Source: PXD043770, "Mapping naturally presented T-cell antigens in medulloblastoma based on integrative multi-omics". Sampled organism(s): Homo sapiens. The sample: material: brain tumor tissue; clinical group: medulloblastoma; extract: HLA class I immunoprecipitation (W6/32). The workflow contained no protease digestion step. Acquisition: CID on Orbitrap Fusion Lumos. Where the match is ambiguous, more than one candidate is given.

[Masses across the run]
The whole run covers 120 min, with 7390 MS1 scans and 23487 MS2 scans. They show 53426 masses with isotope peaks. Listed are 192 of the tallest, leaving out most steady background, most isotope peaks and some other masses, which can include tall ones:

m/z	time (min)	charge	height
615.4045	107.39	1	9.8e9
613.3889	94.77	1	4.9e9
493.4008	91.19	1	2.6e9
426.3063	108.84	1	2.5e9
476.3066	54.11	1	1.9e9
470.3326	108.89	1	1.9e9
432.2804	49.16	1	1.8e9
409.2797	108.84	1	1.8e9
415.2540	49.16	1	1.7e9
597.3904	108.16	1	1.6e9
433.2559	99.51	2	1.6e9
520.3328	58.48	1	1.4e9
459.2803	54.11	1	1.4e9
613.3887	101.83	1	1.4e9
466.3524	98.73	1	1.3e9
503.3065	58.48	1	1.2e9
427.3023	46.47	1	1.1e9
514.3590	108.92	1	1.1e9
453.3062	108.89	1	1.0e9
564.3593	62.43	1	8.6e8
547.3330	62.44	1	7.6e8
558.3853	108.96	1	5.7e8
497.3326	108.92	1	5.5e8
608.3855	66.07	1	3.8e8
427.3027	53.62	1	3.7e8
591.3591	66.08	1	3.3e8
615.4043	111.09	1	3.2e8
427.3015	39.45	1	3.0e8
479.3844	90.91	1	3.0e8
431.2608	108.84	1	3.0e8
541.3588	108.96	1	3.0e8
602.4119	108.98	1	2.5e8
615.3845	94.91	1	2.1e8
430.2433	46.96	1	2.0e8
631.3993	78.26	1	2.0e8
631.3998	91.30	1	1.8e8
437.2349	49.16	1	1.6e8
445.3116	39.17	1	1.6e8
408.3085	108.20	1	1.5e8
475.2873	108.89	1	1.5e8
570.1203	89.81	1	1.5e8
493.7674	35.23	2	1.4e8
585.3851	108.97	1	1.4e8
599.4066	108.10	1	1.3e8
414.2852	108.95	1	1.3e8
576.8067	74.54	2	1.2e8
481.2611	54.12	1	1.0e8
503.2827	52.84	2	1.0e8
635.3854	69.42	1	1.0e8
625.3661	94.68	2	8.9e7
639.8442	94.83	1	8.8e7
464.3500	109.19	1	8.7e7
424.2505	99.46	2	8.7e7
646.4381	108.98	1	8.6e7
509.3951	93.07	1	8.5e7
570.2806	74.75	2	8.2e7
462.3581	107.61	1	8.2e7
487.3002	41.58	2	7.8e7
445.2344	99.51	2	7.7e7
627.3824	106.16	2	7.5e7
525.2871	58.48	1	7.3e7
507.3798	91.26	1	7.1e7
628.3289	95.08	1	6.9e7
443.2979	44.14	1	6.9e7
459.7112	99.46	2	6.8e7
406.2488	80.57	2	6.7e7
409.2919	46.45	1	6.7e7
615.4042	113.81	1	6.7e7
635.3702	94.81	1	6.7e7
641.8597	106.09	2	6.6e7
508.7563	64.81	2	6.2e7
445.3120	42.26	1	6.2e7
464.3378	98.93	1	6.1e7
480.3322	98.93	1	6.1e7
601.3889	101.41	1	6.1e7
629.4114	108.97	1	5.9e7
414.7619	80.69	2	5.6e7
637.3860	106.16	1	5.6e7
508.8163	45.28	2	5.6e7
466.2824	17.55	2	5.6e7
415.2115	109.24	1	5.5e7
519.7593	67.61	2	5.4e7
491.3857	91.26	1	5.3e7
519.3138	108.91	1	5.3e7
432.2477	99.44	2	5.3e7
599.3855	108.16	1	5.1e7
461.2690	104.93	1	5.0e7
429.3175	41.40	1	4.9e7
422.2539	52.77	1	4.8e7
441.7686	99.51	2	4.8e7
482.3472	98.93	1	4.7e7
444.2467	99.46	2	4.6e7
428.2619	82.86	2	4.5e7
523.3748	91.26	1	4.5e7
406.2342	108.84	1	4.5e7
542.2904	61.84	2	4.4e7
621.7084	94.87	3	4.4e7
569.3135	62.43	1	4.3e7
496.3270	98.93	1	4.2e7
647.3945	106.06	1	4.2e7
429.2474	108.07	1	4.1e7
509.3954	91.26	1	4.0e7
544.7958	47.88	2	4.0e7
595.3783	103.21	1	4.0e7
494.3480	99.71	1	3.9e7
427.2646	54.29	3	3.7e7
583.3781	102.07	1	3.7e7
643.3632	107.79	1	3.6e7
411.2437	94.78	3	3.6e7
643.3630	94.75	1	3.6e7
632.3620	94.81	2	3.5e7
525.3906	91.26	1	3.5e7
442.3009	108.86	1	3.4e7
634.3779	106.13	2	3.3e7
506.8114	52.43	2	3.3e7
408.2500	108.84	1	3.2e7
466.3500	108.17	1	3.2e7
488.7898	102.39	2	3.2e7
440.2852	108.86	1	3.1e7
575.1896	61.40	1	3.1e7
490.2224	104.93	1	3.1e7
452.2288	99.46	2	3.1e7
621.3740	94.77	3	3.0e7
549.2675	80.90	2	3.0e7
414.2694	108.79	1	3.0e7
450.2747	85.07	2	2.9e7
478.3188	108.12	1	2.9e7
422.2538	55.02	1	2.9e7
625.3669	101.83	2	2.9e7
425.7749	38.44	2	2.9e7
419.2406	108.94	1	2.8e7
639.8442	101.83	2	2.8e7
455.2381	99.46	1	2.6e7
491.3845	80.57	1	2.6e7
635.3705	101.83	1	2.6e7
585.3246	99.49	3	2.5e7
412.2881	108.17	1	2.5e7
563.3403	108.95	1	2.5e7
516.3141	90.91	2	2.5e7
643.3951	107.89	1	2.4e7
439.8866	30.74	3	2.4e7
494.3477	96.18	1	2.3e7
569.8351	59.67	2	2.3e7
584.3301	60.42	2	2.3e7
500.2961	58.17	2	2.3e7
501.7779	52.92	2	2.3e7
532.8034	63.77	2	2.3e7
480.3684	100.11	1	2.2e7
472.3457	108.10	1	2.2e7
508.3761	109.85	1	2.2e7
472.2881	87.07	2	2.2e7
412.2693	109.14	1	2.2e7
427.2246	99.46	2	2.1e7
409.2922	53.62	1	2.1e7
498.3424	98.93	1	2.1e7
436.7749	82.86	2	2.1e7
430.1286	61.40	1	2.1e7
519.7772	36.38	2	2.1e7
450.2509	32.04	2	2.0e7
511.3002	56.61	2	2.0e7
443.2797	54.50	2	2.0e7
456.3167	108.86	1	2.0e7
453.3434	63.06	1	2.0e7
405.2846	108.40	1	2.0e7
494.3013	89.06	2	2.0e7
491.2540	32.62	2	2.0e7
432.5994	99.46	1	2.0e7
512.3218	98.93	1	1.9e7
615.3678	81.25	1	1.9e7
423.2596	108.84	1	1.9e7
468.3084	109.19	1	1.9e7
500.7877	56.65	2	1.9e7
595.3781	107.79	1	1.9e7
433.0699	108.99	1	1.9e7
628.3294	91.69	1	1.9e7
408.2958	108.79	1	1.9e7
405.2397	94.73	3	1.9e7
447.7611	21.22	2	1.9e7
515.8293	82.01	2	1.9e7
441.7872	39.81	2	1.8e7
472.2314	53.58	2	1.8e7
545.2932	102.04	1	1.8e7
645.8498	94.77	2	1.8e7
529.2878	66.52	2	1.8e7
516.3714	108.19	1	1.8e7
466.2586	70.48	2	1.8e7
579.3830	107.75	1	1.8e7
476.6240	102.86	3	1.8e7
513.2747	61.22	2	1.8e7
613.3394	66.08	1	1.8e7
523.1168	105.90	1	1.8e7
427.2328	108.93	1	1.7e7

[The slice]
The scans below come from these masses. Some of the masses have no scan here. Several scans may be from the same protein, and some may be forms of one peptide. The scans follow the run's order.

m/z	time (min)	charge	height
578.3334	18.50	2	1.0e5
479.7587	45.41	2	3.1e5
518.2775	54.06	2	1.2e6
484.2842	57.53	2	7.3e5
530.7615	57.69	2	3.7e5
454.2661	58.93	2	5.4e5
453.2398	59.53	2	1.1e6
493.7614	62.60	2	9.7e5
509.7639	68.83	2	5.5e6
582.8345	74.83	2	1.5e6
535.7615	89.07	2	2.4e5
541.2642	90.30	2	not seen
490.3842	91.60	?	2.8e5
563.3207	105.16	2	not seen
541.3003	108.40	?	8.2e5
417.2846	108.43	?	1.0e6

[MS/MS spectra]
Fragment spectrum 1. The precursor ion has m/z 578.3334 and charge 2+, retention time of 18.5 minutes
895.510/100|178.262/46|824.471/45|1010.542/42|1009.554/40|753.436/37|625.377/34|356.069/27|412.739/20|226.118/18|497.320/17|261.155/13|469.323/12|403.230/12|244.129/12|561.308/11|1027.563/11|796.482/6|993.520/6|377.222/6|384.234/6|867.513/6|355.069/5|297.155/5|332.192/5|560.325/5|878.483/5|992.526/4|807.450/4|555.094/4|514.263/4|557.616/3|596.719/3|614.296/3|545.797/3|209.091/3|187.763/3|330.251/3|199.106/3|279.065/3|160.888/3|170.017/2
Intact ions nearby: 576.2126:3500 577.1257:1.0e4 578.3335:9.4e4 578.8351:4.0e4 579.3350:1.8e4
Best hit: RVQIQQAANK 99%
Ions assigned:
y2-NH3+	244.129
y2+	261.155
y3+	332.192
b6++	377.222
b3+	384.234
y4+	403.230
b7++	412.739
a4+	469.323
b4+	497.320
y5-NH3+	514.263
b5+	625.377
b6+	753.436
a7+	796.482
b7-NH3+	807.450
b7+	824.471
a8+	867.513
b8-NH3+	878.483
b8+	895.510
b9-NH3+	992.526
b9+	1009.554

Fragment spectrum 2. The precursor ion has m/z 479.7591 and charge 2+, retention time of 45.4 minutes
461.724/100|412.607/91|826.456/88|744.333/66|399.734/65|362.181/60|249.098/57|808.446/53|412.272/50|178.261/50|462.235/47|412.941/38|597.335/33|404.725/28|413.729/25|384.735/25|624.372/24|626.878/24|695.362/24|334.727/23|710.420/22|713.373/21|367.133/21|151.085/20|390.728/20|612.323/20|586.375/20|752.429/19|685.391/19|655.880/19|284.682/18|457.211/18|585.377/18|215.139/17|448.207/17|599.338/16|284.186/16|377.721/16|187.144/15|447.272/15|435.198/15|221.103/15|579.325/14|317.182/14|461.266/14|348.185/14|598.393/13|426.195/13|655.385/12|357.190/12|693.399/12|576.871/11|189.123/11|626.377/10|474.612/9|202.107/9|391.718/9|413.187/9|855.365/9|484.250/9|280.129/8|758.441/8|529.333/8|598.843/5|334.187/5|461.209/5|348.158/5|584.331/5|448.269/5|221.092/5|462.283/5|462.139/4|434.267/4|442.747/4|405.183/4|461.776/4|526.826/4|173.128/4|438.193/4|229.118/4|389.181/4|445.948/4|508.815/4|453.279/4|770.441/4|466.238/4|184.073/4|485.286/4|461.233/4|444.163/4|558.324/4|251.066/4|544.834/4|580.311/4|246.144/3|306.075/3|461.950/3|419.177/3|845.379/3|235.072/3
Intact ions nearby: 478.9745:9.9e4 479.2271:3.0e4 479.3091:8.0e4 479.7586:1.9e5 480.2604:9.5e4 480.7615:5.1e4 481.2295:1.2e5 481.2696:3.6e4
Best hit: [-17.0265]-QHLLHTLN 99%
Ions assigned:
a2+	221.103
y2-NH3+	229.118
y2+	246.144
b2+	249.098
a3+	334.187
b6-H2O++	348.185
b6++	357.190
b3+	362.181
b7-H2O++	404.725
b7++	413.729
y4-H2O+	466.238
y4+	484.250
y5-H2O+	579.325
y5-NH3+	580.311
a5+	584.331
y5+	597.335
b5+	612.323
y6-NH3+	693.399
b6-H2O+	695.362
y6+	710.420
b6+	713.373
b7-H2O+	808.446
b7+	826.456

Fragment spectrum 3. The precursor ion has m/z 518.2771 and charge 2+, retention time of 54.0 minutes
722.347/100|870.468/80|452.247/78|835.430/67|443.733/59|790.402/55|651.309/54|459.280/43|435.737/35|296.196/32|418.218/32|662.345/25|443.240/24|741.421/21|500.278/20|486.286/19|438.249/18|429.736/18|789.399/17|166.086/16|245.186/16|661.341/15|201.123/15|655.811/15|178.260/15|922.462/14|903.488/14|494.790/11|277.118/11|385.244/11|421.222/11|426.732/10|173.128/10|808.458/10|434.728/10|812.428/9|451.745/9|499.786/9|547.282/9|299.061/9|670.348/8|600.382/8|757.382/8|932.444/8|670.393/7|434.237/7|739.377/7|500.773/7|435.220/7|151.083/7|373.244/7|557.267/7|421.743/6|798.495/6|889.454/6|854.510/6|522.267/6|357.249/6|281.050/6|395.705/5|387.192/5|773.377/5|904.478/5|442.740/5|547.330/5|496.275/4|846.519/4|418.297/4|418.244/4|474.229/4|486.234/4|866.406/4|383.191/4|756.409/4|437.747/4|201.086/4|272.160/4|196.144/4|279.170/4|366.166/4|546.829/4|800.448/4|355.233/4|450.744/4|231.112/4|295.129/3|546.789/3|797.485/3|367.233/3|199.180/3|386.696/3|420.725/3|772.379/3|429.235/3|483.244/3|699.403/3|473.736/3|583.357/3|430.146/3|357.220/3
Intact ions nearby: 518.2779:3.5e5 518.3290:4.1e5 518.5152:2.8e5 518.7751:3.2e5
Best hit: LSIAERAEF 99%
Ions assigned:
y1+	166.086
a2+	173.128
internal-AE	201.086
b2+	201.123
internal-SIA	272.160
y2-H2O+	277.118
y2+	295.129
b3-H2O+	296.196
a4+	357.249
y3+	366.166
b4-H2O+	367.233
b4+	385.244
y7++	418.218
b8-H2O++	426.732
b8++	435.737
internal-ERAE	486.234
b5-H2O+	496.275
y4+	522.267
y5+	651.309
b6+	670.393
y6+	722.347
b7+	741.421
y7+	835.430
b8+	870.468
y8+	922.462

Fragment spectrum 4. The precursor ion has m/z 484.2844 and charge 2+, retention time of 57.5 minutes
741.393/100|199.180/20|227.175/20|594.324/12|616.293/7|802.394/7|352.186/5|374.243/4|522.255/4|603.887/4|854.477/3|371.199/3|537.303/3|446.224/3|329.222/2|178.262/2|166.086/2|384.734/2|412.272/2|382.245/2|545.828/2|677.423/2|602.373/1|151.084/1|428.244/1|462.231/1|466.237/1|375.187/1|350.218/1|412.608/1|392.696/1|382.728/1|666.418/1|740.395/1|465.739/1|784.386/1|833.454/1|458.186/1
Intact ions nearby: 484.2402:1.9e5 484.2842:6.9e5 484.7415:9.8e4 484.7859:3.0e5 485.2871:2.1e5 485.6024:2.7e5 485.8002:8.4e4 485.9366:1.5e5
Best hit: ILFGGYVAK 99%
Ions assigned:
a2+	199.180
b2+	227.175
y7++	371.199
b3+	374.243
y5+	537.303
y6+	594.324
y7+	741.393
y8+	854.477

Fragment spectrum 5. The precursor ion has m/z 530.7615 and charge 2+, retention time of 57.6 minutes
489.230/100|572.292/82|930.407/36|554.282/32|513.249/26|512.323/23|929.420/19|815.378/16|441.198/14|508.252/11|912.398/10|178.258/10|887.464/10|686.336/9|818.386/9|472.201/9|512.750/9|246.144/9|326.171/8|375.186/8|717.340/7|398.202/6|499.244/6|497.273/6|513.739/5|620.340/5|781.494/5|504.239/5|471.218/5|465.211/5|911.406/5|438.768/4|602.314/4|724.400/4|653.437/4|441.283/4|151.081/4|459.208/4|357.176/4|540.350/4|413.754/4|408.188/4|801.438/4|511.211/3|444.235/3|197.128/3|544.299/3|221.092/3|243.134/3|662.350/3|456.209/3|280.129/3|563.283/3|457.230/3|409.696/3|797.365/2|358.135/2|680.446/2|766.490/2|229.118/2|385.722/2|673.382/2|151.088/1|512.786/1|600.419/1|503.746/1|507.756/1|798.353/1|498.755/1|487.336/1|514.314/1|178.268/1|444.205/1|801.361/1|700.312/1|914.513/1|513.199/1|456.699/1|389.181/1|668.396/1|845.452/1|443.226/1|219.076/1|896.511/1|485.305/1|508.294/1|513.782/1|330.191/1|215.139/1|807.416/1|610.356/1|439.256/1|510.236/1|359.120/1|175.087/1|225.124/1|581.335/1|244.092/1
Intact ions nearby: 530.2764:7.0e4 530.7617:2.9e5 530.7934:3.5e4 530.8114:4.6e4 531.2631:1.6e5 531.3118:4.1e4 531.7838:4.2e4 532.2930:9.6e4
Best hit: EITDINENI 99%
Ions assigned:
a2+	215.139
b2-H2O+	225.124
y2-NH3+	229.118
b2+	243.134
internal-NE	244.092
y2+	246.144
b3-H2O+	326.171
y3-H2O+	357.176
internal-NEN	358.135
y3+	375.186
b4-H2O+	441.198
internal-TDIN	444.205
b4+	459.208
y4-H2O+	471.218
y4-NH3+	472.201
y4+	489.230
a5+	544.299
b5-H2O+	554.282
b5+	572.292
y5+	602.314
b6+	686.336
y6-NH3+	700.312
y6+	717.340
b7-H2O+	797.365
b7-NH3+	798.353
y7-NH3+	801.361
b7+	815.378
y7+	818.386
b8-H2O+	911.406
b8-NH3+	912.398
b8+	929.420
Probable second peptide in the scan: KVNVVLQNF [z=2] - y2+ 280.129, y3+ 408.188, b4+ 441.283, b5+ 540.350, y5+ 620.340, b6+ 653.437, b7+ 781.494

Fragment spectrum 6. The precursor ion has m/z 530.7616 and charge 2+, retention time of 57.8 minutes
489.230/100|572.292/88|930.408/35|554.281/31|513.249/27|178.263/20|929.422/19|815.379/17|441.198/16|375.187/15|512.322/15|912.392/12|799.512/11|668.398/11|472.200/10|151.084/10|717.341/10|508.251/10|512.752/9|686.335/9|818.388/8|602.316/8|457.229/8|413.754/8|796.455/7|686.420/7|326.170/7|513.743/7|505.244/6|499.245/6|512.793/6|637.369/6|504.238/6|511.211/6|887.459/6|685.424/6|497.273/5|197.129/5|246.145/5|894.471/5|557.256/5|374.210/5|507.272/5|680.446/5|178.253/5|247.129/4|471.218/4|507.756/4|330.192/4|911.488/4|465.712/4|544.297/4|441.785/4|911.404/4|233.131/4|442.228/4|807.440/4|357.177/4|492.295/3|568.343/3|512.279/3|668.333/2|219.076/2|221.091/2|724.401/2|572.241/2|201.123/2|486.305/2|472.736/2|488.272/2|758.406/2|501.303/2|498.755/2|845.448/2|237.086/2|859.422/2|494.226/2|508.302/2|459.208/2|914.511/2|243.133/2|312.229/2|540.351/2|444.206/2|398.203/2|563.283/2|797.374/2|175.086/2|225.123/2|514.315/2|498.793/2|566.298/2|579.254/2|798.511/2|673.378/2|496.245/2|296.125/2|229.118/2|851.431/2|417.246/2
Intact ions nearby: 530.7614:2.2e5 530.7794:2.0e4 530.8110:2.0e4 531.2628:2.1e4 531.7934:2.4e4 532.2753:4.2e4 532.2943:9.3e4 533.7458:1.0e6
Same precursor as scan 5 and at about the same time. Shared peaks include scan 5's b7+, b8+, y2+, y3+, y4+, y5+, y6+ and y7+.
Best hit: EITDINENI 99%
Ions assigned:
b2-H2O+	225.123
y2-NH3+	229.118
b2+	243.133
y2+	246.145
b3-H2O+	326.170
y3-H2O+	357.177
y3+	375.187
b4-H2O+	441.198
internal-TDIN	444.206
b4+	459.208
y4-H2O+	471.218
y4-NH3+	472.200
y4+	489.230
a5+	544.297
b5-H2O+	554.281
b5+	572.292
y5+	602.316
b6+	686.335
y6+	717.341
b7-H2O+	797.374
b7+	815.379
y7+	818.388
b8-H2O+	911.404
b8-NH3+	912.392
b8+	929.422

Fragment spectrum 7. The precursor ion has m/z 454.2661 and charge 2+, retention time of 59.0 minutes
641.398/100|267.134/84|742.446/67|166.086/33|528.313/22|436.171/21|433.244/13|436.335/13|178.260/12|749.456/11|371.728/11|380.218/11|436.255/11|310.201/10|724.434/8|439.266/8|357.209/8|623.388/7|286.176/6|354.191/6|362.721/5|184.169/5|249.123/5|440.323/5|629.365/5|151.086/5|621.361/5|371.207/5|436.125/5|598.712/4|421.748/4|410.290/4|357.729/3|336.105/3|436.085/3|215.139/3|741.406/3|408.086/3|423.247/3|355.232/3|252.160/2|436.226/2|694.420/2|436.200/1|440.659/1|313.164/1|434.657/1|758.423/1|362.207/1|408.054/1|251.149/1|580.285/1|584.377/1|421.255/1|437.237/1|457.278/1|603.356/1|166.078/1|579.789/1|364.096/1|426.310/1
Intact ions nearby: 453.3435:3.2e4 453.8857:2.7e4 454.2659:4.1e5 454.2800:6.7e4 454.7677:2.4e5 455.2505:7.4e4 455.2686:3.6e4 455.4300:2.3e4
Best hit: GTKGLAITF 99%
Ions assigned:
y1+	166.086
internal-IT	215.139
y2-H2O+	249.123
y2+	267.134
internal-AIT	286.176
internal-GLAI	355.232
y3-H2O+	362.207
b8-H2O++	362.721
b8++	371.728
y3+	380.218
y4-H2O+	433.244
b5-H2O+	439.266
b5+	457.278
b6+	528.313
y6-H2O+	603.356
y6+	621.361
b7-H2O+	623.388
b7+	641.398
b8-H2O+	724.434
b8+	742.446
y7+	749.456

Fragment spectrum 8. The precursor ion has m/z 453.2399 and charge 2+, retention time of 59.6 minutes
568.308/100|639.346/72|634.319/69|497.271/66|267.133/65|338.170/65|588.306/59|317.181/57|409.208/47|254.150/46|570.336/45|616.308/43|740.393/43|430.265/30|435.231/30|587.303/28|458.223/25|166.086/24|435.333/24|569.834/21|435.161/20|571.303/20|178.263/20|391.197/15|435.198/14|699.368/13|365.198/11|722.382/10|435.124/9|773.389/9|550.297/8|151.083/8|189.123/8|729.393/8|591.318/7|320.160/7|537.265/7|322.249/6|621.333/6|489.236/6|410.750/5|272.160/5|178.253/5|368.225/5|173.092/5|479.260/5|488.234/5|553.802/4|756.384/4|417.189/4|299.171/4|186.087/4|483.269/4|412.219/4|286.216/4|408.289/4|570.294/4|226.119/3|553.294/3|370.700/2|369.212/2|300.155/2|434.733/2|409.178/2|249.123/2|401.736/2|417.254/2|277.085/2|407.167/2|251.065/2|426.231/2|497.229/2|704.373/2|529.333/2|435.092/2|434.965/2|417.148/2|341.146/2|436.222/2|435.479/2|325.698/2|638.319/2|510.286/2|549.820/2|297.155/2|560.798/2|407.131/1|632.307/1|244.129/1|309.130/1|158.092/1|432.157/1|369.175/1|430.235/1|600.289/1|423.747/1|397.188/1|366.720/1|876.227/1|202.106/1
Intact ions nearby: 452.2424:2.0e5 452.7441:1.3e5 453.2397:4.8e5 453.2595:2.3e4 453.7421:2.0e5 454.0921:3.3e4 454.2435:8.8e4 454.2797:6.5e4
Best hit: ASLPQAATF 99%
Ions assigned:
y1+	166.086
internal-PQ	226.119
internal-AAT	244.129
y2-H2O+	249.123
b3-H2O+	254.150
y2+	267.133
b3+	272.160
internal-PQA	297.155
y3-H2O+	320.160
y3+	338.170
b4+	369.212
y4-H2O+	391.197
y4+	409.208
internal-SLPQ	426.231
b5-H2O+	479.260
b5+	497.271
y5+	537.265
b6-H2O+	550.297
b6+	568.308
y6-H2O+	616.308
b7-H2O+	621.333
y6+	634.319
b7+	639.346
b8-H2O+	722.382
y7-H2O+	729.393
b8+	740.393
Probable second peptide in the scan: ATSDLVNAI [z=2] - b2+ 173.092, y3+ 317.181, b5+ 488.234, y5+ 529.333, b6+ 587.303

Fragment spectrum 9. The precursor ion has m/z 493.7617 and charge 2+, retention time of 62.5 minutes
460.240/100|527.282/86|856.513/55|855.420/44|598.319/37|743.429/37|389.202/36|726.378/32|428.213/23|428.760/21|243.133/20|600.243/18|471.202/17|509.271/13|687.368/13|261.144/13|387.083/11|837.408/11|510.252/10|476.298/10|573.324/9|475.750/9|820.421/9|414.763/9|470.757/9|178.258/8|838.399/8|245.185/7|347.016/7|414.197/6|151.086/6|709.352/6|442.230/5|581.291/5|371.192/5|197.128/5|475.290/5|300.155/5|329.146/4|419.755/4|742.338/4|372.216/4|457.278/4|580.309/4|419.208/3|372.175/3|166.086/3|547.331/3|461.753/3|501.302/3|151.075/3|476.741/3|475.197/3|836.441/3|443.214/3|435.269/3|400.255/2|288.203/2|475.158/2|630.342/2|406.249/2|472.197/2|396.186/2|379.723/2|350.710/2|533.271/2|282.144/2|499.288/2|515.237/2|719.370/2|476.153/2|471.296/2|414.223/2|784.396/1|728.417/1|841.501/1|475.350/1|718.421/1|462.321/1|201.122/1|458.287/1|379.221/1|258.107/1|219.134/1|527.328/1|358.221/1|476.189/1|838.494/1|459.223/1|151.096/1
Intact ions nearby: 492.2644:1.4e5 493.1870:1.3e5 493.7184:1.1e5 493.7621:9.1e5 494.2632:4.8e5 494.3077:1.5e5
Best hit: EAVNIAQEI 99%
Ions assigned:
y2-H2O+	243.133
internal-QE	258.107
y2+	261.144
b3-H2O+	282.144
b3+	300.155
internal-AQE	329.146
y3-H2O+	371.192
y3-NH3+	372.175
y3+	389.202
b4-H2O+	396.186
b4+	414.197
y4-H2O+	442.230
y4-NH3+	443.214
y4+	460.240
a5+	499.288
b5-H2O+	509.271
b5-NH3+	510.252
b5+	527.282
y5+	573.324
b6-H2O+	580.309
b6-NH3+	581.291
b6+	598.319
y6+	687.368
b7-NH3+	709.352
b7+	726.378
b8-H2O+	837.408
b8-NH3+	838.399
b8+	855.420

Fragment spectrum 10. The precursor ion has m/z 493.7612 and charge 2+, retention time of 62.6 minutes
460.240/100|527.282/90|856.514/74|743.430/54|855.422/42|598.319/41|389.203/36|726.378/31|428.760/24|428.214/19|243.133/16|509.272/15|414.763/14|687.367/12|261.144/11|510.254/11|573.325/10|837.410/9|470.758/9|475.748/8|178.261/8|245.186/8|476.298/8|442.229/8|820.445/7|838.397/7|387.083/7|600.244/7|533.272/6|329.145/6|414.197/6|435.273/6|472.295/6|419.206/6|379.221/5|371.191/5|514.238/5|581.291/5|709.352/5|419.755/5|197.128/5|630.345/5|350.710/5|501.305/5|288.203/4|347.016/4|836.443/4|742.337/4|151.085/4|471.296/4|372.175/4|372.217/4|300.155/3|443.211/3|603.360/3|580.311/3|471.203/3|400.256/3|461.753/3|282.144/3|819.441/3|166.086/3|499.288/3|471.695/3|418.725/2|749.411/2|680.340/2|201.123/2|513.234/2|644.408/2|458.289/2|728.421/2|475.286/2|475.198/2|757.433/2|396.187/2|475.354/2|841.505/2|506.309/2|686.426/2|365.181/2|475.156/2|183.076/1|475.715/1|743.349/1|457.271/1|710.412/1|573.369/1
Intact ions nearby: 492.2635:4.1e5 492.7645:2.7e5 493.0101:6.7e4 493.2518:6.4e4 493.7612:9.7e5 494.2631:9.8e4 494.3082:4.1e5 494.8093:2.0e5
Same precursor as scan 9 and at about the same time. Recurring here: that scan's b6+, b7+, b8+, y2+, y3+, y4+, y5+ and y6+.
Best hit: EAVNIAQEI 99%
Ions assigned:
b2-H2O+	183.076
y2-H2O+	243.133
y2+	261.144
b3-H2O+	282.144
b3+	300.155
internal-AQE	329.145
y3-H2O+	371.191
y3-NH3+	372.175
y3+	389.203
b4-H2O+	396.187
b4+	414.197
y4-H2O+	442.229
y4-NH3+	443.211
y4+	460.240
a5+	499.288
b5-H2O+	509.272
b5-NH3+	510.254
b5+	527.282
y5+	573.325
b6-H2O+	580.311
b6-NH3+	581.291
b6+	598.319
y6+	687.367
b7-NH3+	709.352
b7+	726.378
b8-H2O+	837.410
b8-NH3+	838.397
b8+	855.422

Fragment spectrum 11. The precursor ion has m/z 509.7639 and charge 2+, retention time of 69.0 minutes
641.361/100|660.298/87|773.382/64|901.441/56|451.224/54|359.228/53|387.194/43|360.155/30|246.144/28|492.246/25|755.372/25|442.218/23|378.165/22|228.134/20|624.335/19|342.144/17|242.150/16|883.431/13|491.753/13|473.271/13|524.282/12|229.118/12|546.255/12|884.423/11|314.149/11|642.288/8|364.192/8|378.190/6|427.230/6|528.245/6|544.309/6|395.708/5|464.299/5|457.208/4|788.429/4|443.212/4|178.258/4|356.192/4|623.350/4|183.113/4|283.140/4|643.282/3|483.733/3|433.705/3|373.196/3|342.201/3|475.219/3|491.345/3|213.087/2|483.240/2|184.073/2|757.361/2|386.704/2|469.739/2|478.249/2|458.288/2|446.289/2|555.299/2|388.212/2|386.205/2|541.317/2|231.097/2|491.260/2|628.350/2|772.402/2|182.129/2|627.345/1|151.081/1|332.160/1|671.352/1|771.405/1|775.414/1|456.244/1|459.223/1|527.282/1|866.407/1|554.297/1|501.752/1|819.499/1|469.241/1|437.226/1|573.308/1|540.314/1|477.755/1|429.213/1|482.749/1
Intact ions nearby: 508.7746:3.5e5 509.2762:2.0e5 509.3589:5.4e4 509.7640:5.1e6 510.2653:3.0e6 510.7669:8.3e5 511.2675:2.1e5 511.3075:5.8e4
Best hit: ETFPANIQV 99%
Ions assigned:
b2-H2O+	213.087
y2-H2O+	228.134
y2-NH3+	229.118
b2+	231.097
internal-IQ	242.150
y2+	246.144
internal-PAN	283.140
y3-NH3+	342.201
internal-NIQ	356.192
y3+	359.228
b3-H2O+	360.155
b3+	378.165
internal-ANIQ	427.230
y4-NH3+	456.244
b4-H2O+	457.208
y4+	473.271
b4+	475.219
internal-PANIQ	524.282
y5-NH3+	527.282
b5-H2O+	528.245
y5+	544.309
b5+	546.255
y6-NH3+	624.335
y6+	641.361
b6-H2O+	642.288
b6+	660.298
b7-H2O+	755.372
y7-NH3+	771.405
b7+	773.382
y7+	788.429
b8-H2O+	883.431
b8+	901.441

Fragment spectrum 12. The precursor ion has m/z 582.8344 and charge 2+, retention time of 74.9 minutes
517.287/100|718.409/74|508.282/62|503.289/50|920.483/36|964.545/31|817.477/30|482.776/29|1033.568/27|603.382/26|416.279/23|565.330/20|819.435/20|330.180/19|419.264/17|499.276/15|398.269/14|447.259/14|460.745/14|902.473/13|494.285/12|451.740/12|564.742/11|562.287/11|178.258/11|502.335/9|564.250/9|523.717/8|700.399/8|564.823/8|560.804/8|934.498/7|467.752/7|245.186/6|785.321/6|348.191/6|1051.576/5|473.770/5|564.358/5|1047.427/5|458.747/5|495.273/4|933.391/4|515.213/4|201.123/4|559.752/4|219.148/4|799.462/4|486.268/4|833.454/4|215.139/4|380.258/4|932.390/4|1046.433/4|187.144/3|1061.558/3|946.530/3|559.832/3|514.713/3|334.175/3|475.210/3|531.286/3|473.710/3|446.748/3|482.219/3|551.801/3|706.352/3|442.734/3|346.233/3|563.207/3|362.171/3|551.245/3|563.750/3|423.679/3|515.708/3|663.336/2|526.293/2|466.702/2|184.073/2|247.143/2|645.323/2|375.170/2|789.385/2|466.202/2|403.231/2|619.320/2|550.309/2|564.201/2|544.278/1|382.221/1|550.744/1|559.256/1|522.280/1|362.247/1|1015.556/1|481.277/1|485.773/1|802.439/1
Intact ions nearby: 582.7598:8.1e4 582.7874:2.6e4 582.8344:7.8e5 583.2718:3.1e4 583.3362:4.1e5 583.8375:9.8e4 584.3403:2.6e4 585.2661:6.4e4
Best hit: LSFVDTRTLL 99%
Ions assigned:
internal-TL-CO	187.144
b2+	201.123
internal-TL	215.139
internal-FV-CO	219.148
y2+	245.186
internal-FV	247.143
b3-H2O+	330.180
internal-SFV	334.175
y3+	346.233
b3+	348.191
internal-FVD	362.171
a4+	419.264
b4+	447.259
b8-H2O++	451.740
b8++	460.745
y8-H2O++	473.770
y8++	482.776
y4+	502.335
b9-H2O++	508.282
b9++	517.287
y9++	526.293
b5-H2O+	544.278
b5+	562.287
y5+	603.382
b6-H2O+	645.323
b6+	663.336
y6-H2O+	700.399
y6+	718.409
y7-H2O+	799.462
y7+	817.477
b7+	819.435
b8-H2O+	902.473
b8+	920.483
y8-H2O+	946.530
y8+	964.545
b9-H2O+	1015.556
b9+	1033.568
y9+	1051.576

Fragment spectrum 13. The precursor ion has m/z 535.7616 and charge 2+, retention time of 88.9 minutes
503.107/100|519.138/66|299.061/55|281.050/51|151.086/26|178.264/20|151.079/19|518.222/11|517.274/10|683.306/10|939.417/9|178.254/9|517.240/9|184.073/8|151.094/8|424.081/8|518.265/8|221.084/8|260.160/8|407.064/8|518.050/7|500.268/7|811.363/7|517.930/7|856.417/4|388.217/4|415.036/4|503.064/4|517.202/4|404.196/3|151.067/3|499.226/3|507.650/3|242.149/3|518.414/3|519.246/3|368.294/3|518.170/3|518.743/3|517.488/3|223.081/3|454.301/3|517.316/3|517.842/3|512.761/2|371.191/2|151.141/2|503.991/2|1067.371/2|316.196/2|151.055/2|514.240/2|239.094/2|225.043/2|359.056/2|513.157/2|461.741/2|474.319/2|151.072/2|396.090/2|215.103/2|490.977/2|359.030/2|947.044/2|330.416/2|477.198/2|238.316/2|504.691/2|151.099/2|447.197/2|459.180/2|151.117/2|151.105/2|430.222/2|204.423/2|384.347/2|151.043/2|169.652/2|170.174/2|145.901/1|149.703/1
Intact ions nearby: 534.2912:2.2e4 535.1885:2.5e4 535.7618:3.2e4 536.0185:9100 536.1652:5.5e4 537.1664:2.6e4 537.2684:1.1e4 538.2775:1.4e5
Best hit: DVSSFFQQI 90%
Ions assigned:
b2+	215.103
y2-H2O+	242.149
y2+	260.160
y3-NH3+	371.191
y3+	388.217
y4-H2O+	517.274
b5-H2O+	518.222
y4-NH3+	518.265
b6+	683.306
b7+	811.363
y7+	856.417
b8+	939.417

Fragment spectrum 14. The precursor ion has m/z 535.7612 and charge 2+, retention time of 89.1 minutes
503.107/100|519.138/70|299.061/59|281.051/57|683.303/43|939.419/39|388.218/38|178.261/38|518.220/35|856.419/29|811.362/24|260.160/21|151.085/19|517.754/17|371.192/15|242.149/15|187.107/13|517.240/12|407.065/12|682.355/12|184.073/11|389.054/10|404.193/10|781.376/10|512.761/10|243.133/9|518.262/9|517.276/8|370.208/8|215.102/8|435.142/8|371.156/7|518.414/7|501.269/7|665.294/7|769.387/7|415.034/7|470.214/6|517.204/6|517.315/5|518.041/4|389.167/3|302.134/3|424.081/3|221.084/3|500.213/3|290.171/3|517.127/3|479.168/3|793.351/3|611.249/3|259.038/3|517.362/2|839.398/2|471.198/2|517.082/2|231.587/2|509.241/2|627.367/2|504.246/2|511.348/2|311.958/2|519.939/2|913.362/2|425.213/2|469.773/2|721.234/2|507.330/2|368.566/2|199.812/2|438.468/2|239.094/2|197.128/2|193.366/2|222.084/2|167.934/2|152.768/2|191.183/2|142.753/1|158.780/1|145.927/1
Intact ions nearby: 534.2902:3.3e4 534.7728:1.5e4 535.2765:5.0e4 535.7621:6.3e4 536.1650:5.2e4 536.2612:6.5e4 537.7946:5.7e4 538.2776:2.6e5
Same precursor as scan 13 and at about the same time. Shared peaks include that scan's b2+, b6+, b7+, b8+, y2+, y3+ and y7+.
Best hit: DVSSFFQQI 99%
Ions assigned:
a2+	187.107
b2+	215.102
y2-H2O+	242.149
y2-NH3+	243.133
y2+	260.160
b3+	302.134
y3-H2O+	370.208
b4-H2O+	371.156
y3-NH3+	371.192
y3+	388.218
b4+	389.167
internal-FQQ	404.193
y4-H2O+	517.276
b5-H2O+	518.220
y4-NH3+	518.262
b6-H2O+	665.294
y5+	682.355
b6+	683.303
y6+	769.387
b7-H2O+	793.351
b7+	811.362
y7-NH3+	839.398
y7+	856.419
b8+	939.419

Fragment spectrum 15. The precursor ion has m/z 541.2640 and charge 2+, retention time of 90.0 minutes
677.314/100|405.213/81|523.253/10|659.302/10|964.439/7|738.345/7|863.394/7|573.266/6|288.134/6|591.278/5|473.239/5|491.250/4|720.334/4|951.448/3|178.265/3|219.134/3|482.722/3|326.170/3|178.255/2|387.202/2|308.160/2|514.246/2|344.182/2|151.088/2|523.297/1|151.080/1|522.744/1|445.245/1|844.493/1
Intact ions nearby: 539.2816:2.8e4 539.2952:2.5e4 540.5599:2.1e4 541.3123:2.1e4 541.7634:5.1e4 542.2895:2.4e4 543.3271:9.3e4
Best hit: ETIFGEWTV 99%
Ions assigned:
y2+	219.134
internal-WT	288.134
b3-H2O+	326.170
b3+	344.182
y3-H2O+	387.202
y3+	405.213
b4-H2O+	473.239
b4+	491.250
y5-H2O+	573.266
y5+	591.278
b6-H2O+	659.302
b6+	677.314
y6-H2O+	720.334
y6+	738.345
b7+	863.394
b8+	964.439

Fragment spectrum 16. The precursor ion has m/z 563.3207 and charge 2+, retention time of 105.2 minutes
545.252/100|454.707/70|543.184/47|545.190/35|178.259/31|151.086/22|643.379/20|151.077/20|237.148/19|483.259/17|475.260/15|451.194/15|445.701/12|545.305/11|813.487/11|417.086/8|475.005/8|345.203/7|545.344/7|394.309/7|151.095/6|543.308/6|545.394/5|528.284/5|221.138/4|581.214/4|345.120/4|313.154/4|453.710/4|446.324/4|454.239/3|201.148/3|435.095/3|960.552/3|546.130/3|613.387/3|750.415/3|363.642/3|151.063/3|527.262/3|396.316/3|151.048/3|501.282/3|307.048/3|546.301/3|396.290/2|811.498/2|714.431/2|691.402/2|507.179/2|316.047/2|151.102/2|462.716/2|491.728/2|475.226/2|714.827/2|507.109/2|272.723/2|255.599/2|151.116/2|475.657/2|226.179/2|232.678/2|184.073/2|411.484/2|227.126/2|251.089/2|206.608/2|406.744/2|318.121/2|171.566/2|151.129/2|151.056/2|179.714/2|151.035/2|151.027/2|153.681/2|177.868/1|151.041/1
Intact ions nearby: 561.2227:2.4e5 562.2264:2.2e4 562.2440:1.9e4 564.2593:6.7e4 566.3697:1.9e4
Best hit: IVYPGIAVFF 90%
Ions assigned:
y2+	313.154
y4+	483.259
b6+	643.379
y7+	750.415
b8+	813.487
b9+	960.552

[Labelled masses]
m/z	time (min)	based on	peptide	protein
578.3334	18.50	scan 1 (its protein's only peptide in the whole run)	RVQIQQAANK	RGL1 (rests on one peptide)
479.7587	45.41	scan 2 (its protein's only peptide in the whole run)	[-17.0265]-QHLLHTLN	SERPINA4 (rests on one peptide)
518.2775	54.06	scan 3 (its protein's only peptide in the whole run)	LSIAERAEF	MSX2 (or a close relative) (rests on one peptide)
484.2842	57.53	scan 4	ILFGGYVAK	TMEM50A
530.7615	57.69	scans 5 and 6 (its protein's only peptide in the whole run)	EITDINENI	TSPYL2 (rests on one peptide)
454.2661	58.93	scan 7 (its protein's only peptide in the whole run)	GTKGLAITF	DDX39B (or a close relative) (rests on one peptide)
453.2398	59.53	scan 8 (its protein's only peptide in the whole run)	ASLPQAATF	GSE1 (rests on one peptide)
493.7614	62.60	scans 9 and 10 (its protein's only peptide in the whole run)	EAVNIAQEI	ISLR2 (rests on one peptide)
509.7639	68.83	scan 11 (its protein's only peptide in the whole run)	ETFPANIQV	ECPAS (rests on one peptide)
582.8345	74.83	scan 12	LSFVDTRTLL	COL1A2
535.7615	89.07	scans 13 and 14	DVSSFFQQI	RNF145
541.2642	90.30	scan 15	ETIFGEWTV	RNF145
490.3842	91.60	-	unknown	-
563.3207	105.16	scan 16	IVYPGIAVFF	TMEM50A
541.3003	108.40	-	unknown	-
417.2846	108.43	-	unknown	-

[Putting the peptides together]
- Scans 4 and 16: 2 peptides of Transmembrane protein 50A (TMEM50A, O95807). These scans cover residues 114-122 and 126-135 of its 157 residues.
- Scans 13, 14 and 15: 2 peptides of RING finger protein 145 (RNF145, Q96MT1). These scans cover residues 30-38 and 476-484 of its 663 residues.